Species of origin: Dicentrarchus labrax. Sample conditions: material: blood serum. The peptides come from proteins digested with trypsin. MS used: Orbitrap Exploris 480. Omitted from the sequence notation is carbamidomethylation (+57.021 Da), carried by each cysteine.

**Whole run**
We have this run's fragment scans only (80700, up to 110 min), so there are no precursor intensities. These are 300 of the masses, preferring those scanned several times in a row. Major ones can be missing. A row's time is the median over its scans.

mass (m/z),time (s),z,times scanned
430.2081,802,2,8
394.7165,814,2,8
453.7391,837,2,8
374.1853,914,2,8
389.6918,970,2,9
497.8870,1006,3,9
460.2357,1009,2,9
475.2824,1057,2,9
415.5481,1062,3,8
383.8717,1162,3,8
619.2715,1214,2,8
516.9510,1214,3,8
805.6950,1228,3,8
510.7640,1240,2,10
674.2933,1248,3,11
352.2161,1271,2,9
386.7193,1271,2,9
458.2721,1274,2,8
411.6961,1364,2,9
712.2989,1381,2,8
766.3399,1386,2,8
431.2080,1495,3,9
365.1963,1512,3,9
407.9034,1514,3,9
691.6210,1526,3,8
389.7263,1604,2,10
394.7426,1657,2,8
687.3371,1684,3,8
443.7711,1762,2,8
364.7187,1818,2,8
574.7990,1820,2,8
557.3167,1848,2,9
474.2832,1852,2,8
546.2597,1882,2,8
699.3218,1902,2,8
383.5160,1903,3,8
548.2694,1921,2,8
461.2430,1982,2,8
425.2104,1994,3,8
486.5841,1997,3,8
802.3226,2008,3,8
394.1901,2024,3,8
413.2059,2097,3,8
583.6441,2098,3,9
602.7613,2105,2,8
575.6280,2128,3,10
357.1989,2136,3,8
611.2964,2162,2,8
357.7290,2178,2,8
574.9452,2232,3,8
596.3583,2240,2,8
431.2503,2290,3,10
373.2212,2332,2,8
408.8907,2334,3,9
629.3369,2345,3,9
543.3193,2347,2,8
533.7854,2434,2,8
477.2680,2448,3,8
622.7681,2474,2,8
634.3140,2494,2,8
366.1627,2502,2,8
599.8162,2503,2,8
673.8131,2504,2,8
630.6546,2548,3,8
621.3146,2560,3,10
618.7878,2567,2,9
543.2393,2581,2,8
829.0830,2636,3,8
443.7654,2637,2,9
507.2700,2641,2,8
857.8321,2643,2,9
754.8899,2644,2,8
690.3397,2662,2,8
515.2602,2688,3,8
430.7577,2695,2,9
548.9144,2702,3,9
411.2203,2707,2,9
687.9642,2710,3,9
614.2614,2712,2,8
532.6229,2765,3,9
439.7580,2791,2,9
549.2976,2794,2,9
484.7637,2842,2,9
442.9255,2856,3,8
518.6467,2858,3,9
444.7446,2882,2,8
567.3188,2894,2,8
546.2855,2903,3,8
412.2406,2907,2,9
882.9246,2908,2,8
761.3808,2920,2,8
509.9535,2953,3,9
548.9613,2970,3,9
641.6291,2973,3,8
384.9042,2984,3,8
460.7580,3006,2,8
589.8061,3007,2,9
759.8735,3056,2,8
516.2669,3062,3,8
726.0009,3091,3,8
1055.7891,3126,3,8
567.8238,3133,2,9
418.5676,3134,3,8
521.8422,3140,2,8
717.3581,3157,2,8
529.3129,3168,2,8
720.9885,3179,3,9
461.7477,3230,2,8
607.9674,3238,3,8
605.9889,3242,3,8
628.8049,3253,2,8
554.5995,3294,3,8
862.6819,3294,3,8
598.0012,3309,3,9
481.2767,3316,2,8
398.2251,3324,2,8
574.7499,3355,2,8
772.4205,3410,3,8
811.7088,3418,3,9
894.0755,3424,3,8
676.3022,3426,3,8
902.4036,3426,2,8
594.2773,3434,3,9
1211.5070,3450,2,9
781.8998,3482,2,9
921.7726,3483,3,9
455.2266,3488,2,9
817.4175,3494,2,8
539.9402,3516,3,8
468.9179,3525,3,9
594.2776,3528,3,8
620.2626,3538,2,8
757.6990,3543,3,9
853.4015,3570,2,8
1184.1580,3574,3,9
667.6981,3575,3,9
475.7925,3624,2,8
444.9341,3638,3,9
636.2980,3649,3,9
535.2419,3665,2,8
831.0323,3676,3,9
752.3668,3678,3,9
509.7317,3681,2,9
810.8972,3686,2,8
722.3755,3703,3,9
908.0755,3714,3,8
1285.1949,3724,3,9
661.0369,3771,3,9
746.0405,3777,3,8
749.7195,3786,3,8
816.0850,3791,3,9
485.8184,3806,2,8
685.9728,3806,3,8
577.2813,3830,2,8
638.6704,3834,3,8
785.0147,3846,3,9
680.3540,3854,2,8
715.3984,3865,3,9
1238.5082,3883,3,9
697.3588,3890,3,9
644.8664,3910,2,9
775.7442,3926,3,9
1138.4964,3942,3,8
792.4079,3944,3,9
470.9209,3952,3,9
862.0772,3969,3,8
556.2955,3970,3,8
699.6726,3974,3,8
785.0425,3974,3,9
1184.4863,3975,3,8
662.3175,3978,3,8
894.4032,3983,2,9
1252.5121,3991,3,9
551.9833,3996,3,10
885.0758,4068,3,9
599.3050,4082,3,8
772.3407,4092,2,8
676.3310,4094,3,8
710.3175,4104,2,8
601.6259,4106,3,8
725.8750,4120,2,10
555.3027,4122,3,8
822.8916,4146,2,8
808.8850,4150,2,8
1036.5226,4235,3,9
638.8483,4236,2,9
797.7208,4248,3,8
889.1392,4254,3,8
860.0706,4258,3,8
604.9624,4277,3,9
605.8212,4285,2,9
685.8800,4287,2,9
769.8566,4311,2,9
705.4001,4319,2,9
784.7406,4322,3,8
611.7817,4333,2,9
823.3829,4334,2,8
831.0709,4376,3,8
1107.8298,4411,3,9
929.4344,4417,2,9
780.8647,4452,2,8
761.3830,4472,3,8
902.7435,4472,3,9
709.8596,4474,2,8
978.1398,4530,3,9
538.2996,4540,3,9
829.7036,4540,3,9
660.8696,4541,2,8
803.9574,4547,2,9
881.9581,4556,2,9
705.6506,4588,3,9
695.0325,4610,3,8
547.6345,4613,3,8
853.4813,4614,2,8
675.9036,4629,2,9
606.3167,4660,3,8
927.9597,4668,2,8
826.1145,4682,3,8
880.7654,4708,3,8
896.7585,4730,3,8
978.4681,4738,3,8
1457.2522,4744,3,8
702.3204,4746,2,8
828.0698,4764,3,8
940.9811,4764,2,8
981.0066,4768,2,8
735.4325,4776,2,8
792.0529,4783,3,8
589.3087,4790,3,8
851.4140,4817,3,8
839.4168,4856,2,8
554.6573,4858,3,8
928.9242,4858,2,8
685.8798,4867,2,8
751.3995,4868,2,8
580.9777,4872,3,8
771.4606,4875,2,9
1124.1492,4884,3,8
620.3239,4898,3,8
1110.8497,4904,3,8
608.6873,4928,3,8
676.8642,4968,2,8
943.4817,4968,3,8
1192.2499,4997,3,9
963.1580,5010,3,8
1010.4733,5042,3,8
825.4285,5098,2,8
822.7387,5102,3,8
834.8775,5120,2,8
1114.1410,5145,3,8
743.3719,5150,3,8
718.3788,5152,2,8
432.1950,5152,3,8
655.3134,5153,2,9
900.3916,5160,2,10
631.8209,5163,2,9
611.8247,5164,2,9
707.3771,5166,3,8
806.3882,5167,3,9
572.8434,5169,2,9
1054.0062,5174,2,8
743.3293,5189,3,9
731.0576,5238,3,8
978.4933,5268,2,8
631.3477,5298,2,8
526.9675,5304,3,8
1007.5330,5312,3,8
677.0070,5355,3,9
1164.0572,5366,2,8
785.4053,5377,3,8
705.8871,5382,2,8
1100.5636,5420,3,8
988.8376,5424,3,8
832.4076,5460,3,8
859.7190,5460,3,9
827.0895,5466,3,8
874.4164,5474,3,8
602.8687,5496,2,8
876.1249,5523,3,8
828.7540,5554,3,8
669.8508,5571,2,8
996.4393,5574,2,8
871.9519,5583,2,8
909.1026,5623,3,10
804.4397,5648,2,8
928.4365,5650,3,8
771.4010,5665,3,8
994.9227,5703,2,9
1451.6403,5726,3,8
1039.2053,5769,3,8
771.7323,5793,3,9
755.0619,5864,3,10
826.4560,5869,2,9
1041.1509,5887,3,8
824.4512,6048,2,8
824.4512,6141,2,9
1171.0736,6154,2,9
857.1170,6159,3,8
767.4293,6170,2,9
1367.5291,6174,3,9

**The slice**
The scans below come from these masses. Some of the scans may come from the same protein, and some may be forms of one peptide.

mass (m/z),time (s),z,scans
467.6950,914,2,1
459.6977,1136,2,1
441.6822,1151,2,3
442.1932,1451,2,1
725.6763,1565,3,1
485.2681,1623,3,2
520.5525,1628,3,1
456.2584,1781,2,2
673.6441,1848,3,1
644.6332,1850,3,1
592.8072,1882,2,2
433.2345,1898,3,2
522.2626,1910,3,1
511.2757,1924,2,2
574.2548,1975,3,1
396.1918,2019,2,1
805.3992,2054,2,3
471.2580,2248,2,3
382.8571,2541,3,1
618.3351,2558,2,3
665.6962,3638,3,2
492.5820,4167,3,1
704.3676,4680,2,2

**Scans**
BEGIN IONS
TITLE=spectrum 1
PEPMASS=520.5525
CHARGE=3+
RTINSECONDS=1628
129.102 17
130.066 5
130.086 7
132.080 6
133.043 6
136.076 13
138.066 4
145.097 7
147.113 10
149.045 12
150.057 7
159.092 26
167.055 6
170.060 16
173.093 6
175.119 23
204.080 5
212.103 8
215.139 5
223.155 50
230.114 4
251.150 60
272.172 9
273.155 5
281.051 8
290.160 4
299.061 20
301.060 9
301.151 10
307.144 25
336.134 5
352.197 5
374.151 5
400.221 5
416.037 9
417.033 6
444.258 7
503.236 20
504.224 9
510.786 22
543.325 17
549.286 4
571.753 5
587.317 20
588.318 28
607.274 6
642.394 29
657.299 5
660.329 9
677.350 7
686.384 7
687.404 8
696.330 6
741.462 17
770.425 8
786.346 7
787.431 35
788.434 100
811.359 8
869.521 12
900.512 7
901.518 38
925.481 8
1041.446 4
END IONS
Suggested sequence: WCATTEDYDRDK, strong, 90%
Protein: 72 kDa type IV collagenase (mmp2, A0A8C4DHJ8)
Matched peaks: {"y1-H2O": 129.102, "y1-NH3": 130.086, "imm C(cam)": 133.043, "imm Y": 136.076, "y1": 147.113, "imm W": 159.092, "y9(2+)": 571.753, "y10(2+)": 607.274, "y5": 696.330, "y6": 811.359, "y8": 1041.446}
Probably mixed in: ATGAVVVTPAR (2+), giving b2 173.093, y1 175.119, b3 230.114, b4 301.151, b5 400.221, y4 444.258, y5 543.325, y6 642.394, y7 741.462, y9 869.521

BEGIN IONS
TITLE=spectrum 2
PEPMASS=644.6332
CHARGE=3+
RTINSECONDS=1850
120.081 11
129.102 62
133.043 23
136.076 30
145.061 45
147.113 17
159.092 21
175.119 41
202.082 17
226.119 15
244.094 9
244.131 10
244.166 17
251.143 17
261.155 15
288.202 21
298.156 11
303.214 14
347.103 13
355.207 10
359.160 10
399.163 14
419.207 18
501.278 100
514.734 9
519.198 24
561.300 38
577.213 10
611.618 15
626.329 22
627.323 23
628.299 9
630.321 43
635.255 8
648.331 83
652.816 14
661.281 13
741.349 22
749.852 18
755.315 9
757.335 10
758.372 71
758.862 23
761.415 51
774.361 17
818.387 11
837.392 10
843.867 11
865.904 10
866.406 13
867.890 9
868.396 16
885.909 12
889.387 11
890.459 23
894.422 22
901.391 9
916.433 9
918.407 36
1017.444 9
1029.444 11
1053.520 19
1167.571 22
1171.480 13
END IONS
Suggested sequence: SGGGGTPNHNYELSGSELR, very strong, 99%
Protein: Uncharacterized protein (LOC127362983, A0A8C4DQW5)
Matched peaks: {"imm Y": 136.076, "b2": 145.061, "y1": 175.119, "b3": 202.082, "y4-NH3(2+)": 244.131, "y2": 288.202, "b6-H2O": 399.163, "y5": 561.300, "y6-H2O": 630.321, "y6": 648.331, "y11(2+)": 652.816, "y13-NH3(2+)": 749.852, "internal PNHNYE": 755.315, "y7": 761.415, "y15(2+)": 837.392, "y16(2+)": 865.904, "y16(2+)+i": 866.406, "y17-NH3(2+)": 885.909, "y8": 890.459, "y17(2+)": 894.422, "y9": 1053.520, "y10": 1167.571, "b12": 1171.480}

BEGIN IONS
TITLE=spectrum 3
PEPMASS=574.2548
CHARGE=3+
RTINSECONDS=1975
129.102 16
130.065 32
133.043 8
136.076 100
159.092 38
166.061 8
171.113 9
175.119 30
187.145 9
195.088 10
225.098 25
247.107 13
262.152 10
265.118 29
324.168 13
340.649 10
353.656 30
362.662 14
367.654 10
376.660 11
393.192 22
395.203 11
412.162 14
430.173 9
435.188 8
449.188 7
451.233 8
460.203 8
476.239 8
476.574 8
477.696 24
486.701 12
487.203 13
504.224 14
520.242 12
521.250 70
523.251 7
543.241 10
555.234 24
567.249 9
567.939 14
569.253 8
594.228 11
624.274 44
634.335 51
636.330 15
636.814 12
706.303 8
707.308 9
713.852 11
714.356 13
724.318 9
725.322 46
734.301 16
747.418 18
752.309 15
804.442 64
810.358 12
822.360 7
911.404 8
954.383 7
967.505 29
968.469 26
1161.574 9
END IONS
Suggested sequence: VEHQESKCSNVCSR picked at isotope +1, very weak, 25%; else VEHQESKCSN(+0.98)VCSR, very weak, 5%; else GAENQGPSGASGSTSSNGR, very weak, 5%
Protein: Si:ch211-191a24.4 (si:ch211-191a24.4, A0A8P4KKT0), if the peptide is right
Matched peaks, taking the likeliest candidate: {"imm C(cam)": 133.043, "y1": 175.119, "y2": 262.152, "y4-NH3": 504.224, "y4": 521.250, "b9(2+)": 543.241}

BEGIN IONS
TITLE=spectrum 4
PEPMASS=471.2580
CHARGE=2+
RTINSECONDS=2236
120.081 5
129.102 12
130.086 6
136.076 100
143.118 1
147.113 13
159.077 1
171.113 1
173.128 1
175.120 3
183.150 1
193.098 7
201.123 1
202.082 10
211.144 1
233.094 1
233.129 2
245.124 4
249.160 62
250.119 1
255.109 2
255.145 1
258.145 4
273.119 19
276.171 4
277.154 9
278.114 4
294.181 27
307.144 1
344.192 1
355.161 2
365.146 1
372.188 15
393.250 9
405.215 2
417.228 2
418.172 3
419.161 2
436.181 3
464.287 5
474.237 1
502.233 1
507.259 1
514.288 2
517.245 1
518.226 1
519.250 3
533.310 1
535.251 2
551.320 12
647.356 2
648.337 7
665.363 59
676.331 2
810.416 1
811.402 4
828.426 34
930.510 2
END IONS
Suggested sequence: LYNSAVFK, very strong, 99%
Protein: Uncharacterized protein (LOC127362983, A0A8C4DQW5)
Matched peaks: {"imm F": 120.081, "y1-H2O": 129.102, "y1-NH3": 130.086, "imm Y": 136.076, "internal AV-CO": 143.118, "y1": 147.113, "internal SA": 159.077, "internal AV": 171.113, "internal NS": 202.082, "a2": 249.160, "internal YN-CO": 250.119, "internal NSA-H2O": 255.109, "internal SAV": 258.145, "internal NSA": 273.119, "y2-H2O": 276.171, "b2": 277.154, "internal YN": 278.114, "y2": 294.181, "internal YNS": 365.146, "internal NSAV": 372.188, "y3": 393.250, "internal SAVF": 405.215, "internal YNSA": 436.181, "y4": 464.287, "y5-H2O": 533.310, "y5": 551.320, "y6-H2O": 647.356, "b6": 648.337, "y6": 665.363, "y7-H2O": 810.416, "y7-NH3": 811.402, "y7": 828.426}

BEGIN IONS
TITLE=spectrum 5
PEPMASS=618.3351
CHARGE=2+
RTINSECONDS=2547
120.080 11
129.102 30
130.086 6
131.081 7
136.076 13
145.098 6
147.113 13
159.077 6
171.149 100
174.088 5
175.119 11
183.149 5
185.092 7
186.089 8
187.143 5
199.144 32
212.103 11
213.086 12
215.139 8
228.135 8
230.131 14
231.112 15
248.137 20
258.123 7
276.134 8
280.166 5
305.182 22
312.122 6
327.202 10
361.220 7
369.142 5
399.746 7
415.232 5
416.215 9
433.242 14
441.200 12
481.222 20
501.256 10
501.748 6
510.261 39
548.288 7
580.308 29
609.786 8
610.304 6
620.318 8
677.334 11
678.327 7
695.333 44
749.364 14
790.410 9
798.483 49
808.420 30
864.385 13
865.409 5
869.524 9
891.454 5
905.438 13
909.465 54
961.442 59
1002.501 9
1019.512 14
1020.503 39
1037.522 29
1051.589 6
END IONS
Suggested sequence: VVQTLDFQGTK, very strong, 99%
Protein: Uncharacterized protein (LOC127362983, A0A8C4DQW5)
Matched peaks: {"imm F": 120.080, "y1-H2O": 129.102, "y1-NH3": 130.086, "internal GT-CO": 131.081, "y1": 147.113, "internal GT": 159.077, "a2": 171.149, "internal QG": 186.089, "internal TL-CO": 187.143, "b2": 199.144, "internal TL": 215.139, "internal VQ": 228.135, "y3": 305.182, "b3": 327.202, "y4-H2O": 415.232, "y4-NH3": 416.215, "y4": 433.242, "y9-H2O(2+)": 510.261, "y5": 580.308, "y6": 695.333, "y7-H2O": 790.410, "y7": 808.420, "y8-H2O": 891.454, "y8": 909.465, "y9-H2O": 1019.512, "y9-NH3": 1020.503, "y9": 1037.522}
Probably mixed in: QFPDECVSVR (2+), giving y1 175.119, b2 276.134, y3 361.220, y5 620.318, y6 749.364, y7 864.385, y8 961.442

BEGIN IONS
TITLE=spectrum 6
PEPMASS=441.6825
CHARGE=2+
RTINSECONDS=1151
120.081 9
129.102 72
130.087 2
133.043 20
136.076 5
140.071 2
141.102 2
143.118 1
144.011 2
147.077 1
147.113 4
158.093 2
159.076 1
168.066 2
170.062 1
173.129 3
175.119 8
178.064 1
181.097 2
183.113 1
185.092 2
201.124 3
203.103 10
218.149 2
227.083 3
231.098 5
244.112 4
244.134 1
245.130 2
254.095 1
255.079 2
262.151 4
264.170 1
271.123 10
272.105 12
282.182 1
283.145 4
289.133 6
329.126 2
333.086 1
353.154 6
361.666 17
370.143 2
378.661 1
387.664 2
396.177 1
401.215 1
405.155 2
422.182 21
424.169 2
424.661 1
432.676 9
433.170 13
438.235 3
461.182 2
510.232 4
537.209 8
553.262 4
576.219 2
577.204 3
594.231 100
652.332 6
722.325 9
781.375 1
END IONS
Suggested sequence: CSNVCSR, strong, 90%
Protein: Si:ch211-191a24.4 (si:ch211-191a24.4, A0A8P4KKT0)
Matched peaks: {"a1": 133.043, "y1-NH3": 158.093, "y1": 175.119, "y2": 262.151, "y6-NH3(2+)": 353.154, "y6(2+)": 361.666, "y3-NH3": 405.155, "y3": 422.182, "parent-H2O(2+)": 432.676, "parent-NH3(2+)": 433.170, "b4": 461.182, "y6": 722.325}

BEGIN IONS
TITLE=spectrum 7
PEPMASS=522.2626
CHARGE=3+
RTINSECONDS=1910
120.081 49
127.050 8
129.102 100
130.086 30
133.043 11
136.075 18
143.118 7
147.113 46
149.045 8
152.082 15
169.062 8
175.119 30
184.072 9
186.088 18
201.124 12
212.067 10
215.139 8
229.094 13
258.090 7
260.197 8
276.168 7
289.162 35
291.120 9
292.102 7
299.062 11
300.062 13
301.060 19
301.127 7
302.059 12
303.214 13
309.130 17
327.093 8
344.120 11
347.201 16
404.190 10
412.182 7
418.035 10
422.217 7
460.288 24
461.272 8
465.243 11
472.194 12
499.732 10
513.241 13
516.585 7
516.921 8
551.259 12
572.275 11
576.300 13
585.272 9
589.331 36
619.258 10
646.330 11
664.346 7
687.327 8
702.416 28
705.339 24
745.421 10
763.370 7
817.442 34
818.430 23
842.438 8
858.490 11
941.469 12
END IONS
Suggested sequence: GNHYFKLEDNSLK, very strong, 99%
Protein: 72 kDa type IV collagenase (mmp2, A0A8C4DHJ8)
Matched peaks: {"imm F": 120.081, "y1-H2O": 129.102, "y1-NH3": 130.086, "imm Y": 136.075, "y1": 147.113, "y2": 260.197, "b3-H2O": 291.120, "b3-NH3": 292.102, "b5-H2O(2+)": 301.127, "b3": 309.130, "y4": 461.272, "y11(3+)": 465.243, "b4": 472.194, "parent-NH3(3+)": 516.585, "parent-NH3(3+)+i": 516.921, "y5": 576.300, "b5": 619.258, "y6-H2O": 687.327, "y6": 705.339, "y7": 818.430, "b7-H2O": 842.438}

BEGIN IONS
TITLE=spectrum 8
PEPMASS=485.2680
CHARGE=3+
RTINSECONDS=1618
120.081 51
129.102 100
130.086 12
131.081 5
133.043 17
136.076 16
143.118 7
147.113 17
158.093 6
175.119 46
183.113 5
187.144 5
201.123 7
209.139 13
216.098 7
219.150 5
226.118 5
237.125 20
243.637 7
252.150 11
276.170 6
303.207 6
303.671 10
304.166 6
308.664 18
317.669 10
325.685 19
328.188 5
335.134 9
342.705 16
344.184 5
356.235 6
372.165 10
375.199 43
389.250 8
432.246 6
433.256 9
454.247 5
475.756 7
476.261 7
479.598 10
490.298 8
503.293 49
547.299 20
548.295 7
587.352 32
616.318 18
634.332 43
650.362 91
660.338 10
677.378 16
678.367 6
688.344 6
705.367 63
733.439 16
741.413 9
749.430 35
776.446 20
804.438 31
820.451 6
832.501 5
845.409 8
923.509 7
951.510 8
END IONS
Suggested sequence: RLYNSAVFKAER, very strong, 99%
Protein: Uncharacterized protein (LOC127362983, A0A8C4DQW5)
Matched peaks: {"imm F": 120.081, "imm Y": 136.076, "y1-NH3": 158.093, "y1": 175.119, "y4-NH3(2+)": 243.637, "y4(2+)": 252.150, "internal FK": 276.170, "b5-H2O(2+)": 308.664, "b5(2+)": 317.669, "y5(2+)": 325.685, "b6-H2O(2+)": 344.184, "y3": 375.199, "b3": 433.256, "b8(2+)": 476.261, "parent-NH3(3+)": 479.598, "y4": 503.293, "b4": 547.299, "b5-H2O": 616.318, "b5": 634.332, "y5": 650.362, "a6": 677.378, "b6-NH3": 688.344, "b6": 705.367, "y6": 749.430, "a7": 776.446, "b7": 804.438, "a8": 923.509, "b8": 951.510}

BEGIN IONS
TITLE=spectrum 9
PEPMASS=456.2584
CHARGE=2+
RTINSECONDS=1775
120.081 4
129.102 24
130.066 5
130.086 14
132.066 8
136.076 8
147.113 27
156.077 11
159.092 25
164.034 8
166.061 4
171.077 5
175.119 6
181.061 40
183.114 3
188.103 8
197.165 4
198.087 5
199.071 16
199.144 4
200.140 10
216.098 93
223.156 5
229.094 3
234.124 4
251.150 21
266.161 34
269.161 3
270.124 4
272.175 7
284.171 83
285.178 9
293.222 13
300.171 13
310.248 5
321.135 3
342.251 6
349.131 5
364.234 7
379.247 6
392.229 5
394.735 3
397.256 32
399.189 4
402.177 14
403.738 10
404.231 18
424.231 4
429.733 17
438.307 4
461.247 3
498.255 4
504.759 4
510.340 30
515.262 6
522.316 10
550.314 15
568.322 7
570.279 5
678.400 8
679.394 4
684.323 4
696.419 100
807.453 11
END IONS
Suggested sequence: SQWLIHK, very strong, 99%
Protein: Uncharacterized protein (LOC127362983, A0A8C4DQW5)
Matched peaks: {"y1-H2O": 129.102, "y1-NH3": 130.086, "y1": 147.113, "imm W": 159.092, "a2": 188.103, "b2-H2O": 198.087, "b2-NH3": 199.071, "b2": 216.098, "internal IH-CO": 223.156, "internal IH": 251.150, "y2-H2O": 266.161, "internal WL-CO": 272.175, "y2": 284.171, "internal WL": 300.171, "internal LIH": 364.234, "y3-H2O": 379.247, "y3": 397.256, "b3": 402.177, "y6-NH3(2+)": 404.231, "y4": 510.340, "b4": 515.262, "internal WLIH": 550.314, "y5-NH3": 679.394, "y5": 696.419, "y6-NH3": 807.453}

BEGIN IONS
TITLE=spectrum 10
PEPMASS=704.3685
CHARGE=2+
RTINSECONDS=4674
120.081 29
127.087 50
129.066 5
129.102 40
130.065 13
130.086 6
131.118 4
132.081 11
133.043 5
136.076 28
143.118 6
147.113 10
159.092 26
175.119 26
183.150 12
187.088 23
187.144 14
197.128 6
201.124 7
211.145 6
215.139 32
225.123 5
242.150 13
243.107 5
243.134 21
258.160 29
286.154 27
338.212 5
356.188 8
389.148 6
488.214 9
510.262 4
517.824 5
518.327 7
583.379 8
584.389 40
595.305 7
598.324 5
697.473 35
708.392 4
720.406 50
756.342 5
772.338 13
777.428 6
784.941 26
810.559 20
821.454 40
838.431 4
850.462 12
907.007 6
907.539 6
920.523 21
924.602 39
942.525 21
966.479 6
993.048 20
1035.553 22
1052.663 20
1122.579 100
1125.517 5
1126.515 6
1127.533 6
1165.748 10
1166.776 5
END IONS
Suggested sequence: VWSDVTPLSFTR, very strong, 99%
Protein: 72 kDa type IV collagenase (mmp2, A0A8C4DHJ8)
Matched peaks: {"imm F": 120.081, "imm W": 159.092, "y1": 175.119, "a2": 258.160, "b2": 286.154, "internal WSD": 389.148, "b4": 488.214, "y6": 720.406, "y7": 821.454, "y8": 920.523, "y9": 1035.553, "y10": 1122.579}

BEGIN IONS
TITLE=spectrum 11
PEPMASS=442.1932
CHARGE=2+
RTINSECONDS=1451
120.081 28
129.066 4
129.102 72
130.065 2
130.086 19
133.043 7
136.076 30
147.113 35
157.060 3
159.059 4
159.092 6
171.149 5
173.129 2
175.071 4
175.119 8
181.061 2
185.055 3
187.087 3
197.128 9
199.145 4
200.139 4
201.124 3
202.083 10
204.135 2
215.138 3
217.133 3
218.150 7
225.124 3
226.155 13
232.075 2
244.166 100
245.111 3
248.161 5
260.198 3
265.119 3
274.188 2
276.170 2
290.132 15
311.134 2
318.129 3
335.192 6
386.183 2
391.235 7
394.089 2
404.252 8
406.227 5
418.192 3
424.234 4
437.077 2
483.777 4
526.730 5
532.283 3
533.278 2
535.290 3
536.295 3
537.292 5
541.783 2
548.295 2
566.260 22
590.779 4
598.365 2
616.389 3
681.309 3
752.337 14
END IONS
Suggested sequence: MWCASTK, very strong, 99%
Protein: 72 kDa type IV collagenase (mmp2, A0A8C4DHJ8)
Matched peaks: {"y1-H2O": 129.102, "y1-NH3": 130.086, "imm C(cam)": 133.043, "y1": 147.113, "imm W": 159.092, "y2": 248.161, "a2": 290.132, "b2": 318.129, "y3": 335.192, "y4": 406.227, "y5": 566.260, "y6": 752.337}

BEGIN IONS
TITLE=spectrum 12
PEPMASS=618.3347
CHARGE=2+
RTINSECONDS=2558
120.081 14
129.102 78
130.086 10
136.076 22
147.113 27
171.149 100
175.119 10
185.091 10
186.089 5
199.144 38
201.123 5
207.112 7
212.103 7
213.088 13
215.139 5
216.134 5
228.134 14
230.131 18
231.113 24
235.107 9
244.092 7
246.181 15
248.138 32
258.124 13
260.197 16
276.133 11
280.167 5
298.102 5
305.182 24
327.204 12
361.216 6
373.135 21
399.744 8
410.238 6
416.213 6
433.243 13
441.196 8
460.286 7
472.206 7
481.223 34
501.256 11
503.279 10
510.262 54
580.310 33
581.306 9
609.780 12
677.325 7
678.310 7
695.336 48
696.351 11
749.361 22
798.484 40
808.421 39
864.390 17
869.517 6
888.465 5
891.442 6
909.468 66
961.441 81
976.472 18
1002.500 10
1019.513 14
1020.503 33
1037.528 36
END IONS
Same precursor as scan 5 and at about the same time. Recurring here: scan 5's y1, y3, y4, y5, y6, y7, y8 and y9.
Suggested sequence: VVQTLDFQGTK, very strong, 99%
Protein: Uncharacterized protein (LOC127362983, A0A8C4DQW5)
Matched peaks: {"imm F": 120.081, "y1-H2O": 129.102, "y1-NH3": 130.086, "y1": 147.113, "a2": 171.149, "internal QG": 186.089, "b2": 199.144, "internal TL": 215.139, "internal VQ": 228.134, "y3": 305.182, "b3": 327.204, "b4-H2O": 410.238, "y4-NH3": 416.213, "y4": 433.243, "y9-H2O(2+)": 510.262, "y5": 580.310, "y6-H2O": 677.325, "y6-NH3": 678.310, "y6": 695.336, "y7": 808.421, "y8": 909.468, "y9-H2O": 1019.513, "y9-NH3": 1020.503, "y9": 1037.528}
Probably mixed in: QFPDECVSVR (2+), giving y1 175.119, b2 276.133, y4 460.286, y6 749.361, y7 864.390, y8 961.441

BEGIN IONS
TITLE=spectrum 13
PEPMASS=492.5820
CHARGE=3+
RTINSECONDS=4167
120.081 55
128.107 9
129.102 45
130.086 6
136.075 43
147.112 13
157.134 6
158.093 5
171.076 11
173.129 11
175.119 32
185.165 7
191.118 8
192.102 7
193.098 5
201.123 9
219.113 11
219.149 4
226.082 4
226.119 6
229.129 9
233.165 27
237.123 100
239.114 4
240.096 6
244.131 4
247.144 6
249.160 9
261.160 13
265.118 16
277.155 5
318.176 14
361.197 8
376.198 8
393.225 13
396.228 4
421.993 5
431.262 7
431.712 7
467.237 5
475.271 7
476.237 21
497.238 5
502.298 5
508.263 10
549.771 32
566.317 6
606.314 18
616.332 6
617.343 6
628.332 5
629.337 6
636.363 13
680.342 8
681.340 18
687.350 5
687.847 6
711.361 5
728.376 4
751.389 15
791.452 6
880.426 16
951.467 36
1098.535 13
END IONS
Suggested sequence: TYLFAEDKFWR, very strong, 99%
Protein: 72 kDa type IV collagenase (mmp2, A0A8C4DHJ8)
Matched peaks: {"imm F": 120.081, "imm Y": 136.075, "y1-NH3": 158.093, "y1": 175.119, "internal FA-CO": 191.118, "internal FA": 219.113, "internal LF-CO": 233.165, "a2": 237.123, "internal DK": 244.131, "internal YL-CO": 249.160, "internal LF": 261.160, "b2": 265.118, "internal YL": 277.155, "y2": 361.197, "y5(2+)": 376.198, "y6-H2O(2+)": 431.712, "y7-H2O(2+)": 467.237, "y7(2+)": 476.237, "y3": 508.263, "y8(2+)": 549.771, "y9(2+)": 606.314, "y4": 636.363, "y10(2+)": 687.847, "y5": 751.389, "y6": 880.426, "y7": 951.467, "y8": 1098.535}

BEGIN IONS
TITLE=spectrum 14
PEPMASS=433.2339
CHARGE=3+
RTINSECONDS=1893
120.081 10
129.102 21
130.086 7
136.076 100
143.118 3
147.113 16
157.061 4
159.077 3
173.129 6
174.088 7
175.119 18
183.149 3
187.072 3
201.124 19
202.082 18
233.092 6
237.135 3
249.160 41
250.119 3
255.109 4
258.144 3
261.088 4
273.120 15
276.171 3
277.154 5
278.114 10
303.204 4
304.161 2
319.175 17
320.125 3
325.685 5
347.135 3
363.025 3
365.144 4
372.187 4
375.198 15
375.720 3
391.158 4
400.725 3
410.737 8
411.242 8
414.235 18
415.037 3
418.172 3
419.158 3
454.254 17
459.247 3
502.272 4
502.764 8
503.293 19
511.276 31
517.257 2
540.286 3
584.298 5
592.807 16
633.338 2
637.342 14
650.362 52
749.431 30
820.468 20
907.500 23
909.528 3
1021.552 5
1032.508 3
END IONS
Relative to scan 8, this peptide measures about 156.10 Da lighter. The peaks in common include that scan's y1, y3, y4, y5, y5(2+) and y6. Shifted by that mass: that scan's b3 to 277.154 (b2 here).
Suggested sequence: LYNSAVFKAER, very strong, 99%
Protein: Uncharacterized protein (LOC127362983, A0A8C4DQW5)
Matched peaks: {"imm F": 120.081, "imm Y": 136.076, "internal SA": 159.077, "internal NS-CO": 174.088, "y1": 175.119, "internal NS": 202.082, "a2": 249.160, "internal YN-CO": 250.119, "internal NSA-H2O": 255.109, "internal SAV": 258.144, "internal NSA": 273.120, "internal FK": 276.171, "b2": 277.154, "internal YN": 278.114, "y2": 304.161, "y5(2+)": 325.685, "internal YNS-H2O": 347.135, "internal YNS": 365.144, "internal NSAV": 372.187, "y3": 375.198, "y7(2+)": 410.737, "y7(2+)+i": 411.242, "y8(2+)": 454.254, "y9-H2O(2+)": 502.272, "y9-NH3(2+)": 502.764, "y4": 503.293, "y9(2+)": 511.276, "y10-NH3(2+)": 584.298, "y10(2+)": 592.807, "y5-NH3": 633.338, "y5": 650.362, "y6": 749.431, "y7": 820.468, "y8": 907.500, "y9": 1021.552}

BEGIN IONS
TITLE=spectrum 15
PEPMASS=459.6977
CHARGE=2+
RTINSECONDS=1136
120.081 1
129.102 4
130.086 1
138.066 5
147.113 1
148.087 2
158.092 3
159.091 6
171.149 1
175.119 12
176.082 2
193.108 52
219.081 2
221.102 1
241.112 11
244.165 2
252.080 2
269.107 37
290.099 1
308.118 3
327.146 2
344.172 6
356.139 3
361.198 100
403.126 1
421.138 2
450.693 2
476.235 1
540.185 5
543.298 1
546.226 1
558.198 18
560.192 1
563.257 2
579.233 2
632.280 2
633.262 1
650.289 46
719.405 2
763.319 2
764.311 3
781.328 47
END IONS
Suggested sequence: HMSSDWR, very strong, 99%
Protein: Uncharacterized protein (LOC127362983, A0A8C4DQW5)
Matched peaks: {"y1-NH3": 158.092, "imm W": 159.091, "y1": 175.119, "internal MS": 219.081, "a2": 241.112, "b2": 269.107, "internal SSD": 290.099, "y2-NH3": 344.172, "b3": 356.139, "y2": 361.198, "internal MSSD": 421.138, "parent-H2O(2+)": 450.693, "b5-H2O": 540.185, "y4-NH3": 546.226, "b5": 558.198, "y4": 563.257, "y5-H2O": 632.280, "y5-NH3": 633.262, "y5": 650.289, "y6-H2O": 763.319, "y6": 781.328}

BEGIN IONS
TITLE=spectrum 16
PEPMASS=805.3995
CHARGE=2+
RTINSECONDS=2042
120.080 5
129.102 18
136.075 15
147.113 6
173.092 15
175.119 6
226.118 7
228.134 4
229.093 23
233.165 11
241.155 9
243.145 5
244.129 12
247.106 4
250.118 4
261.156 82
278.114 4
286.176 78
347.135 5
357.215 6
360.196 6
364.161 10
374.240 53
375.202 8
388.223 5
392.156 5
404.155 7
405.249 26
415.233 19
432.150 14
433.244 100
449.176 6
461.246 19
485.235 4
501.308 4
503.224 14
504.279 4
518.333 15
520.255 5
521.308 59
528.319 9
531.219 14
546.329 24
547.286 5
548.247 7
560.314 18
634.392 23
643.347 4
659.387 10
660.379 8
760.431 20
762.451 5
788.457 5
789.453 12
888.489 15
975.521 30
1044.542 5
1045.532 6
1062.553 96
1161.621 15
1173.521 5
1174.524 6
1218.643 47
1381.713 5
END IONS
Suggested sequence: GGNYGVSSQTVVTNAR, very strong, 99%
Protein: Uncharacterized protein (LOC127362983, A0A8C4DQW5)
Matched peaks: {"imm Y": 136.075, "y1": 175.119, "internal GVS-H2O": 226.118, "b3": 229.093, "internal GVS": 244.129, "y3": 360.196, "a4": 364.161, "b4": 392.156, "b5-NH3": 432.150, "b5": 449.176, "y4": 461.246, "b6-NH3": 531.219, "b6": 548.247, "y5": 560.314, "y6": 659.387, "y7": 760.431, "y8": 888.489, "y9": 975.521, "y10-H2O": 1044.542, "y10-NH3": 1045.532, "y10": 1062.553, "y11": 1161.621, "y12": 1218.643, "y13": 1381.713}

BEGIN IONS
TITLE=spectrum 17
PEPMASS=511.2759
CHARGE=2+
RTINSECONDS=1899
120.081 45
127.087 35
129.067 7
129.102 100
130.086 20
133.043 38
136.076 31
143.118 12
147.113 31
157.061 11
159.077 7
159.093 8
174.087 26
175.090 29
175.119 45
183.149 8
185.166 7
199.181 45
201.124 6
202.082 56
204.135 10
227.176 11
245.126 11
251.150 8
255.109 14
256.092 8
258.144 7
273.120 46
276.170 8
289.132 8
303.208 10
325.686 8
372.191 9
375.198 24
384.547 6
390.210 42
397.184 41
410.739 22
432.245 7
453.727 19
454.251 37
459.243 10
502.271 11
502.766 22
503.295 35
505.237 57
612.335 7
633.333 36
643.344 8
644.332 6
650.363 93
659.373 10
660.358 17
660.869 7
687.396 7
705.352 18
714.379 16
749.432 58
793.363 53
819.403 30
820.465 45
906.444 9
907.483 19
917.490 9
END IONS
Against scan 14, the neutral mass is about 276.14 Da lighter. Shared peaks include scan 14's y3, y4, y5, y5(2+), y6, y7, y7(2+) and y8(2+).
Suggested sequence: NSAVFKAER, very strong, 99%
Protein: Uncharacterized protein (LOC127362983, A0A8C4DQW5)
Matched peaks: {"imm F": 120.081, "internal SA": 159.077, "a2": 174.087, "y1": 175.119, "b2": 202.082, "a3": 245.126, "b3-H2O": 255.109, "b3-NH3": 256.092, "internal SAV": 258.144, "b3": 273.120, "internal FK": 276.170, "y5(2+)": 325.686, "b4": 372.191, "y3": 375.198, "y7(2+)": 410.739, "y8(2+)": 454.251, "parent-H2O(2+)": 502.271, "parent-NH3(2+)": 502.766, "y4": 503.295, "y5-NH3": 633.333, "y5": 650.363, "y6": 749.432, "y7": 820.465}

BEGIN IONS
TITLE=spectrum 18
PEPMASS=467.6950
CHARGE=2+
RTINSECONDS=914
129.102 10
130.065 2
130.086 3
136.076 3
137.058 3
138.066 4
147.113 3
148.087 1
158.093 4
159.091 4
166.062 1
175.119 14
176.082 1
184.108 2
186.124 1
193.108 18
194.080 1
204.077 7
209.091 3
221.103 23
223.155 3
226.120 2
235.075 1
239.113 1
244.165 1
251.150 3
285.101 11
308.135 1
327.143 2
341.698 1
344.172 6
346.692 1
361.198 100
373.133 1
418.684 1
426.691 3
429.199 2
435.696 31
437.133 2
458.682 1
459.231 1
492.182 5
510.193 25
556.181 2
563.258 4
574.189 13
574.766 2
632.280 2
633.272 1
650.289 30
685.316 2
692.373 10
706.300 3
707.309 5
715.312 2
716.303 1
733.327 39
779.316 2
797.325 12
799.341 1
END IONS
Relative to scan 15, this peptide measures about 15.99 Da heavier. The peaks in common include scan 15's y1, y2, y4 and y5. Shifted by that mass: that scan's b2 to 285.101, b5 to 574.189, y6 to 797.325.
Suggested sequence: HM(+15.99)SSDWR, very strong, 99%
Protein: Uncharacterized protein (LOC127362983, A0A8C4DQW5)
Matched peaks: {"y1-NH3": 158.093, "imm W": 159.091, "y1": 175.119, "b2-CH4SO": 221.103, "internal M(+15.99)S": 235.075, "b2": 285.101, "b3-CH4SO": 308.135, "y2-NH3": 344.172, "y2": 361.198, "parent-CH4SO(2+)": 435.696, "internal M(+15.99)SSD": 437.133, "b5-CH4SO": 510.193, "b5-H2O": 556.181, "y4": 563.258, "b5": 574.189, "y5-H2O": 632.280, "y5": 650.289, "y6-CH4SO": 733.327, "y6-H2O": 779.316, "y6": 797.325}

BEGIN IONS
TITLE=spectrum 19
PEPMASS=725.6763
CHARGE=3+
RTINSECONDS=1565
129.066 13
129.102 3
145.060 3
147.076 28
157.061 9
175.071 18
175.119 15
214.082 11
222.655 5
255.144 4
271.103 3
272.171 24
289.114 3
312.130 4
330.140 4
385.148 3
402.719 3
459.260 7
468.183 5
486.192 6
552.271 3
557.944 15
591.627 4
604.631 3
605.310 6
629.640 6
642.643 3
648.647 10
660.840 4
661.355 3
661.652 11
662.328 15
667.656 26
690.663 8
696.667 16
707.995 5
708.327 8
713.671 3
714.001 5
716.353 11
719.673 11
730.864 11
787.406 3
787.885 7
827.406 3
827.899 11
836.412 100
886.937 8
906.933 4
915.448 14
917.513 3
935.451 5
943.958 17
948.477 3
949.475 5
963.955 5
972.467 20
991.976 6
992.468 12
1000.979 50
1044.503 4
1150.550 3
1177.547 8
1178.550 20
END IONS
Suggested sequence: SSGGGGTPNHNYELSGSELRR, very strong, 99%
Protein: Uncharacterized protein (LOC127362983, A0A8C4DQW5)
Matched peaks: {"internal SG": 145.060, "a2": 147.076, "b2-H2O": 157.061, "b2": 175.071, "y1": 175.119, "b3-H2O": 214.082, "y3(2+)": 222.655, "b4-H2O": 271.103, "b4": 289.114, "b6-H2O": 385.148, "y7(2+)": 402.719, "y8(2+)": 459.260, "b7-H2O": 486.192, "y10(2+)": 605.310, "y18(3+)": 648.647, "y19(3+)": 667.656, "y20(3+)": 696.667, "parent-H2O(3+)": 719.673, "y12(2+)": 730.864, "y7-NH3": 787.406, "y13(2+)": 787.885, "y14-H2O(2+)": 827.406, "y14-NH3(2+)": 827.899, "y14(2+)": 836.412, "y15(2+)": 886.937, "y16-NH3(2+)": 906.933, "y16(2+)": 915.448, "y8": 917.513, "y17-NH3(2+)": 935.451, "y17(2+)": 943.958, "y18-NH3(2+)": 963.955, "y18(2+)": 972.467, "y19-H2O(2+)": 991.976, "y19-NH3(2+)": 992.468, "y19(2+)": 1000.979, "y20(2+)": 1044.503}

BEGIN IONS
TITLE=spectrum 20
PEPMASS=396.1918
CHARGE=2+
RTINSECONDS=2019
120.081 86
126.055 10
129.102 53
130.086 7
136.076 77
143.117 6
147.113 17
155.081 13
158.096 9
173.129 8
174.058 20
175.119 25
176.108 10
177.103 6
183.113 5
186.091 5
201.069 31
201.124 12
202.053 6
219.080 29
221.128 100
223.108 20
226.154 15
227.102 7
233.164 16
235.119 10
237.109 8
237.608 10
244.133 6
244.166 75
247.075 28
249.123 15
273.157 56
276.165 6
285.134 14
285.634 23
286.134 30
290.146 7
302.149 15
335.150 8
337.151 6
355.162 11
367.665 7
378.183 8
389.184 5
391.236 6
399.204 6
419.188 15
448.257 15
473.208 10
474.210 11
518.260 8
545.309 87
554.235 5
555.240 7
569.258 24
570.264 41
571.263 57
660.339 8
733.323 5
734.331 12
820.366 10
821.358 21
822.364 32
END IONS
Suggested sequence: MDPGFPK, very strong, 99%
Protein: 72 kDa type IV collagenase (mmp2, A0A8C4DHJ8)
Matched peaks: {"imm F": 120.081, "y1-H2O": 129.102, "y1-NH3": 130.086, "y1": 147.113, "a2": 219.080, "y2-H2O": 226.154, "y2": 244.166, "b2": 247.075, "y5(2+)": 273.157, "internal PGF": 302.149, "y3": 391.236, "internal PGFP": 399.204, "y4": 448.257, "y5": 545.309, "y6": 660.339}

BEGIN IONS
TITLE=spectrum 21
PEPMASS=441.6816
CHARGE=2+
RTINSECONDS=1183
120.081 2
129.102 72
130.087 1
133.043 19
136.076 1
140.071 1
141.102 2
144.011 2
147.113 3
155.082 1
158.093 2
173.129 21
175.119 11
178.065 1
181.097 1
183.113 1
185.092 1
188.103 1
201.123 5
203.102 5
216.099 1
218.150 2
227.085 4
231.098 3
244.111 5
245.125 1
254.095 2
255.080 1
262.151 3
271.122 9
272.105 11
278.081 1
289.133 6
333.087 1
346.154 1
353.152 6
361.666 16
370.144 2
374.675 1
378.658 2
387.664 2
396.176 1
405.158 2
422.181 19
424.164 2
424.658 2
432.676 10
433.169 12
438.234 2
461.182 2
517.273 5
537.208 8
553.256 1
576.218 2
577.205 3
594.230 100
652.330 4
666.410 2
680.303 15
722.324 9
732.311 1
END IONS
Same precursor as scan 6. Shared peaks include that scan's b4, y1, y2, y3, y6 and y6(2+).
Suggested sequence: CSNVCSR, strong, 90%
Protein: Si:ch211-191a24.4 (si:ch211-191a24.4, A0A8P4KKT0)
Matched peaks: {"a1": 133.043, "y1-NH3": 158.093, "y1": 175.119, "y2-NH3": 245.125, "y2": 262.151, "y6-NH3(2+)": 353.152, "y6(2+)": 361.666, "y3-NH3": 405.158, "y3": 422.181, "parent-H2O(2+)": 432.676, "parent-NH3(2+)": 433.169, "b4": 461.182, "y6": 722.324}

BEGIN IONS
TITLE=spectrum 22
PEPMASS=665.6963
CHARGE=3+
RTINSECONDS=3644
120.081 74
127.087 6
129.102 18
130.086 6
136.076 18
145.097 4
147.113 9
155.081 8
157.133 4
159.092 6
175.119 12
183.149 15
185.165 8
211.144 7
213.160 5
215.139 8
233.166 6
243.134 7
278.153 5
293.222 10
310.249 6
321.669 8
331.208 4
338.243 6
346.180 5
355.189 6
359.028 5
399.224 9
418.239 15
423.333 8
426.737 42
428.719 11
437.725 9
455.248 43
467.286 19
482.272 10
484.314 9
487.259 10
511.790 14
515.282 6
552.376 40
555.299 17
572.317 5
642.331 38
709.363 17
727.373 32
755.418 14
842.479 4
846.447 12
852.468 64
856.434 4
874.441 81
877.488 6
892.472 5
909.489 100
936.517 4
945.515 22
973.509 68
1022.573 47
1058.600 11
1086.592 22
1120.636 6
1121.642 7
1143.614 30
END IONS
Suggested sequence: RPLDGTSFVLGPLSHSGVR, very strong, 99%
Protein: Uncharacterized protein (LOC127362983, A0A8C4DQW5)
Matched peaks: {"imm F": 120.081, "internal GP-CO": 127.087, "internal GP": 155.081, "y1": 175.119, "internal PL-CO": 183.149, "internal VL-CO": 185.165, "internal PL": 211.144, "internal VL": 213.160, "y5(2+)": 278.153, "y6(2+)": 321.669, "y3": 331.208, "b7-H2O(2+)": 355.189, "y4": 418.239, "y8(2+)": 426.737, "b8-H2O(2+)": 428.719, "b8(2+)": 437.725, "y9(2+)": 455.248, "b4": 482.272, "b9(2+)": 487.259, "y10(2+)": 511.790, "y5": 555.299, "b11(2+)": 572.317, "y6": 642.331, "b7-H2O": 709.363, "b7": 727.373, "y7": 755.418, "a8": 846.447, "y8": 852.468, "b8-H2O": 856.434, "b8": 874.441, "y9": 909.489, "a9": 945.515, "b9": 973.509, "y10": 1022.573, "a10": 1058.600, "b10": 1086.592, "y11": 1121.642, "b11": 1143.614}

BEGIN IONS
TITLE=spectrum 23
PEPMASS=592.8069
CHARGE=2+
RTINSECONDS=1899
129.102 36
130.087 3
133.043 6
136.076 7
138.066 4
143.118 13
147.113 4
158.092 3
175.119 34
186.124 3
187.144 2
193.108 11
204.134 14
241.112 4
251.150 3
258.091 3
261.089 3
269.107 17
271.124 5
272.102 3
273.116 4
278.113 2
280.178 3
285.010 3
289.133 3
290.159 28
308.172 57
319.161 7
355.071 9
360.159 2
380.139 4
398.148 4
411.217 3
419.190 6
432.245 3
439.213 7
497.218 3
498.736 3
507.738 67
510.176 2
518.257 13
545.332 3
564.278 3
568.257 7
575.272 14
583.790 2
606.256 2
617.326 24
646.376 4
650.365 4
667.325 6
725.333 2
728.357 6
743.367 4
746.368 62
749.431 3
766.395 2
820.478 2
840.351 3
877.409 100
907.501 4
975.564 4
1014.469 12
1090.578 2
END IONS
Relative to scan 14, this peptide measures about 113.08 Da lighter. The peaks in common include that scan's y1, y5, y6, y7 and y8.
Suggested sequence: YNSAVFKAER, weak, 55%
Protein: Uncharacterized protein (LOC127362983, A0A8C4DQW5), if the peptide is right
Matched peaks: {"imm Y": 136.076, "y1-NH3": 158.092, "y1": 175.119, "b2-NH3": 261.089, "b2": 278.113, "y5": 650.365, "y6": 749.431, "y7": 820.478, "y8": 907.501}

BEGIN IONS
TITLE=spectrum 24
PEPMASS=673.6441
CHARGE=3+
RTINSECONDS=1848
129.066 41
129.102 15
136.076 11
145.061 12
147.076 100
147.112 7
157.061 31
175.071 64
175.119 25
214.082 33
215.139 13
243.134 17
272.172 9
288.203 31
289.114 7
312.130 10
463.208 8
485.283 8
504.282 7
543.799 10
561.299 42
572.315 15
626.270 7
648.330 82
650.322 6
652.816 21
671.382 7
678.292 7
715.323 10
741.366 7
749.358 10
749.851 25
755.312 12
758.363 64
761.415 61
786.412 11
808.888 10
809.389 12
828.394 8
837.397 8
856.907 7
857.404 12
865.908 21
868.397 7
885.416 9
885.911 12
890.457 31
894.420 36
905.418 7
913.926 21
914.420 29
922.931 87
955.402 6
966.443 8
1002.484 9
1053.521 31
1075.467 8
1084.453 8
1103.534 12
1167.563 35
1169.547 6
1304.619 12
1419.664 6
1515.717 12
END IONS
Compared with scan 2, the neutral mass is about 87.03 Da heavier. Shared peaks include that scan's y7, y8, y9, y10, y11(2+), y15(2+), y16(2+) and y17(2+). Moved by the same mass: that scan's b3 to 289.114 (b4 here).
Suggested sequence: SSGGGGTPNHNYELSGSELR, very strong, 99%
Protein: Uncharacterized protein (LOC127362983, A0A8C4DQW5)
Matched peaks: {"imm Y": 136.076, "internal SG": 145.061, "a2": 147.076, "b2-H2O": 157.061, "b2": 175.071, "y1": 175.119, "b3-H2O": 214.082, "internal EL-CO": 215.139, "internal EL": 243.134, "y2": 288.203, "b4": 289.114, "internal PNHN": 463.208, "y4": 504.282, "y5": 561.299, "internal PNHNY": 626.270, "y6": 648.330, "y11(2+)": 652.816, "y13-H2O(2+)": 749.358, "y13-NH3(2+)": 749.851, "internal PNHNYE": 755.312, "y13(2+)": 758.363, "y7": 761.415, "y14(2+)": 808.888, "y14(2+)+i": 809.389, "y15-H2O(2+)": 828.394, "y15(2+)": 837.397, "y16-H2O(2+)": 856.907, "y16-H2O(2+)+i": 857.404, "y16(2+)": 865.908, "y17-H2O(2+)": 885.416, "y17-NH3(2+)": 885.911, "y8": 890.457, "y17(2+)": 894.420, "y18-H2O(2+)": 913.926, "y18-NH3(2+)": 914.420, "y18(2+)": 922.931, "y19(2+)": 966.443, "y9": 1053.521, "y10": 1167.563, "y11": 1304.619, "y13": 1515.717}

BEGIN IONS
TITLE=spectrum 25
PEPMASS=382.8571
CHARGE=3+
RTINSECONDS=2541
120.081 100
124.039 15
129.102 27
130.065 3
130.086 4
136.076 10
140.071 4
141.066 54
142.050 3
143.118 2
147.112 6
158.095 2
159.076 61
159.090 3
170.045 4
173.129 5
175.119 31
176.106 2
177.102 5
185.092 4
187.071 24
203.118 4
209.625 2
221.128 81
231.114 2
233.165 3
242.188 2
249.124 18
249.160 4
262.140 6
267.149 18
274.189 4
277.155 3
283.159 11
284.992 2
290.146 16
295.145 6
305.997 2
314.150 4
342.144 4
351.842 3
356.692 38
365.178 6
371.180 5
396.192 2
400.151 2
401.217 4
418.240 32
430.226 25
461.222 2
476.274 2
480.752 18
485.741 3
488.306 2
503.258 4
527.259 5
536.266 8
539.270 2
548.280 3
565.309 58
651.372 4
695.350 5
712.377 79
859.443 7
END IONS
Suggested sequence: GETFFFKDR, very strong, 99%
Protein: 72 kDa type IV collagenase (mmp2, A0A8C4DHJ8)
Matched peaks: {"imm F": 120.081, "a2": 159.076, "y1": 175.119, "b2": 187.071, "y3(2+)": 209.625, "internal TF-CO": 221.128, "internal TF-H2O": 231.114, "internal TF": 249.124, "internal FF-CO": 267.149, "y4(2+)": 283.159, "y2": 290.146, "internal FF": 295.145, "y5(2+)": 356.692, "internal TFF": 396.192, "y3-NH3": 401.217, "y3": 418.240, "y6(2+)": 430.226, "y7(2+)": 480.752, "y8-H2O(2+)": 536.266, "y4-NH3": 548.280, "y4": 565.309, "y5-NH3": 695.350, "y5": 712.377, "y6": 859.443}

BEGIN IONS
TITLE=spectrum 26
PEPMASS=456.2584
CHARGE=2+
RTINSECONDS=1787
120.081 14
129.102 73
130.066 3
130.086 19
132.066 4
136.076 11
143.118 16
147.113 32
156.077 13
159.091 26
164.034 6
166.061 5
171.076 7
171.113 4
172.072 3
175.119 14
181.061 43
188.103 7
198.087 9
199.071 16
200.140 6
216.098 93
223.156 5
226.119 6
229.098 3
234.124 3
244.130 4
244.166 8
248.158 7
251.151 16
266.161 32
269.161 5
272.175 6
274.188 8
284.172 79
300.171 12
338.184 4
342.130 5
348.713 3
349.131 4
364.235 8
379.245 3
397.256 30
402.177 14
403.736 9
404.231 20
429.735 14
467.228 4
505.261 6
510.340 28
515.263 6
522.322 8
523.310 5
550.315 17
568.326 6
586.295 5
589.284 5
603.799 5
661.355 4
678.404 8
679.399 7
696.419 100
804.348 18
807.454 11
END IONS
Same precursor as scan 9 and at about the same time. Recurring here: that scan's b2, b3, b4, y1, y2, y3, y4 and y5.
Suggested sequence: SQWLIHK, very strong, 99%
Protein: Uncharacterized protein (LOC127362983, A0A8C4DQW5)
Matched peaks: {"y1-H2O": 129.102, "y1-NH3": 130.086, "y1": 147.113, "imm W": 159.091, "a2": 188.103, "b2-H2O": 198.087, "b2-NH3": 199.071, "b2": 216.098, "internal IH-CO": 223.156, "internal IH": 251.151, "y2-H2O": 266.161, "internal WL-CO": 272.175, "y2": 284.172, "internal WL": 300.171, "y5(2+)": 348.713, "internal LIH": 364.235, "y3-H2O": 379.245, "y3": 397.256, "b3": 402.177, "y6-NH3(2+)": 404.231, "y4": 510.340, "b4": 515.263, "internal WLIH": 550.315, "y5-NH3": 679.399, "y5": 696.419, "y6-NH3": 807.454}

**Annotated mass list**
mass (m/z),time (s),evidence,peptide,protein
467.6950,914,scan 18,HM(+15.99)SSDWR,Uncharacterized protein (A0A8C4DQW5)
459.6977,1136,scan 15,HMSSDWR,Uncharacterized protein (A0A8C4DQW5)
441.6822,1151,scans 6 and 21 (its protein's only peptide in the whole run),CSNVCSR,si:ch211-191a24.4 (rests on one peptide)
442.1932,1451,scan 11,MWCASTK,mmp2
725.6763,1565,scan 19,SSGGGGTPNHNYELSGSELRR,Uncharacterized protein (A0A8C4DQW5)
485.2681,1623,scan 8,RLYNSAVFKAER,Uncharacterized protein (A0A8C4DQW5)
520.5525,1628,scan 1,WCATTEDYDRDK,mmp2
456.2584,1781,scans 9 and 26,SQWLIHK,Uncharacterized protein (A0A8C4DQW5)
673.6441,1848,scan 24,SSGGGGTPNHNYELSGSELR,Uncharacterized protein (A0A8C4DQW5)
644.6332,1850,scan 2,SGGGGTPNHNYELSGSELR,Uncharacterized protein (A0A8C4DQW5)
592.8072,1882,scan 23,YNSAVFKAER (uncertain),"Uncharacterized protein (A0A8C4DQW5), if the peptide is right"
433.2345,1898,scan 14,LYNSAVFKAER,Uncharacterized protein (A0A8C4DQW5)
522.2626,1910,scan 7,GNHYFKLEDNSLK,mmp2
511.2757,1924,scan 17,NSAVFKAER,Uncharacterized protein (A0A8C4DQW5)
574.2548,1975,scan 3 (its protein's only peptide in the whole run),VEHQESKCSNVCSR picked at isotope +1 (only a guess),"si:ch211-191a24.4, if the peptide is right (rests on one peptide)"
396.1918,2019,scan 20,MDPGFPK,mmp2
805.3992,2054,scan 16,GGNYGVSSQTVVTNAR,Uncharacterized protein (A0A8C4DQW5)
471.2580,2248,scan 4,LYNSAVFK,Uncharacterized protein (A0A8C4DQW5)
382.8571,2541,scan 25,GETFFFKDR,mmp2
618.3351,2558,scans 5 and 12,VVQTLDFQGTK,Uncharacterized protein (A0A8C4DQW5)
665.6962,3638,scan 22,RPLDGTSFVLGPLSHSGVR,Uncharacterized protein (A0A8C4DQW5)
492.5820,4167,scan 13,TYLFAEDKFWR,mmp2
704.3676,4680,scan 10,VWSDVTPLSFTR,mmp2

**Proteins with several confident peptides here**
- Scans 1, 7, 10, 11, 13, 20 and 25: 7 peptides of 72 kDa type IV collagenase (mmp2, A0A8C4DHJ8). These scans cover residues 150-161, 316-327, 373-379, 485-493, 582-592, 600-606 and 633-645 of its 659 residues.
- Scans 2, 4, 5, 8, 9, 12, 14, 15, 16, 17, 18, 19, 22, 24 and 26: 12 peptides of Uncharacterized protein (LOC127362983, A0A8C4DQW5). These scans cover residues 23-54, 57-75 and 82-122 of its 152 residues. Scan 23 may belong here too.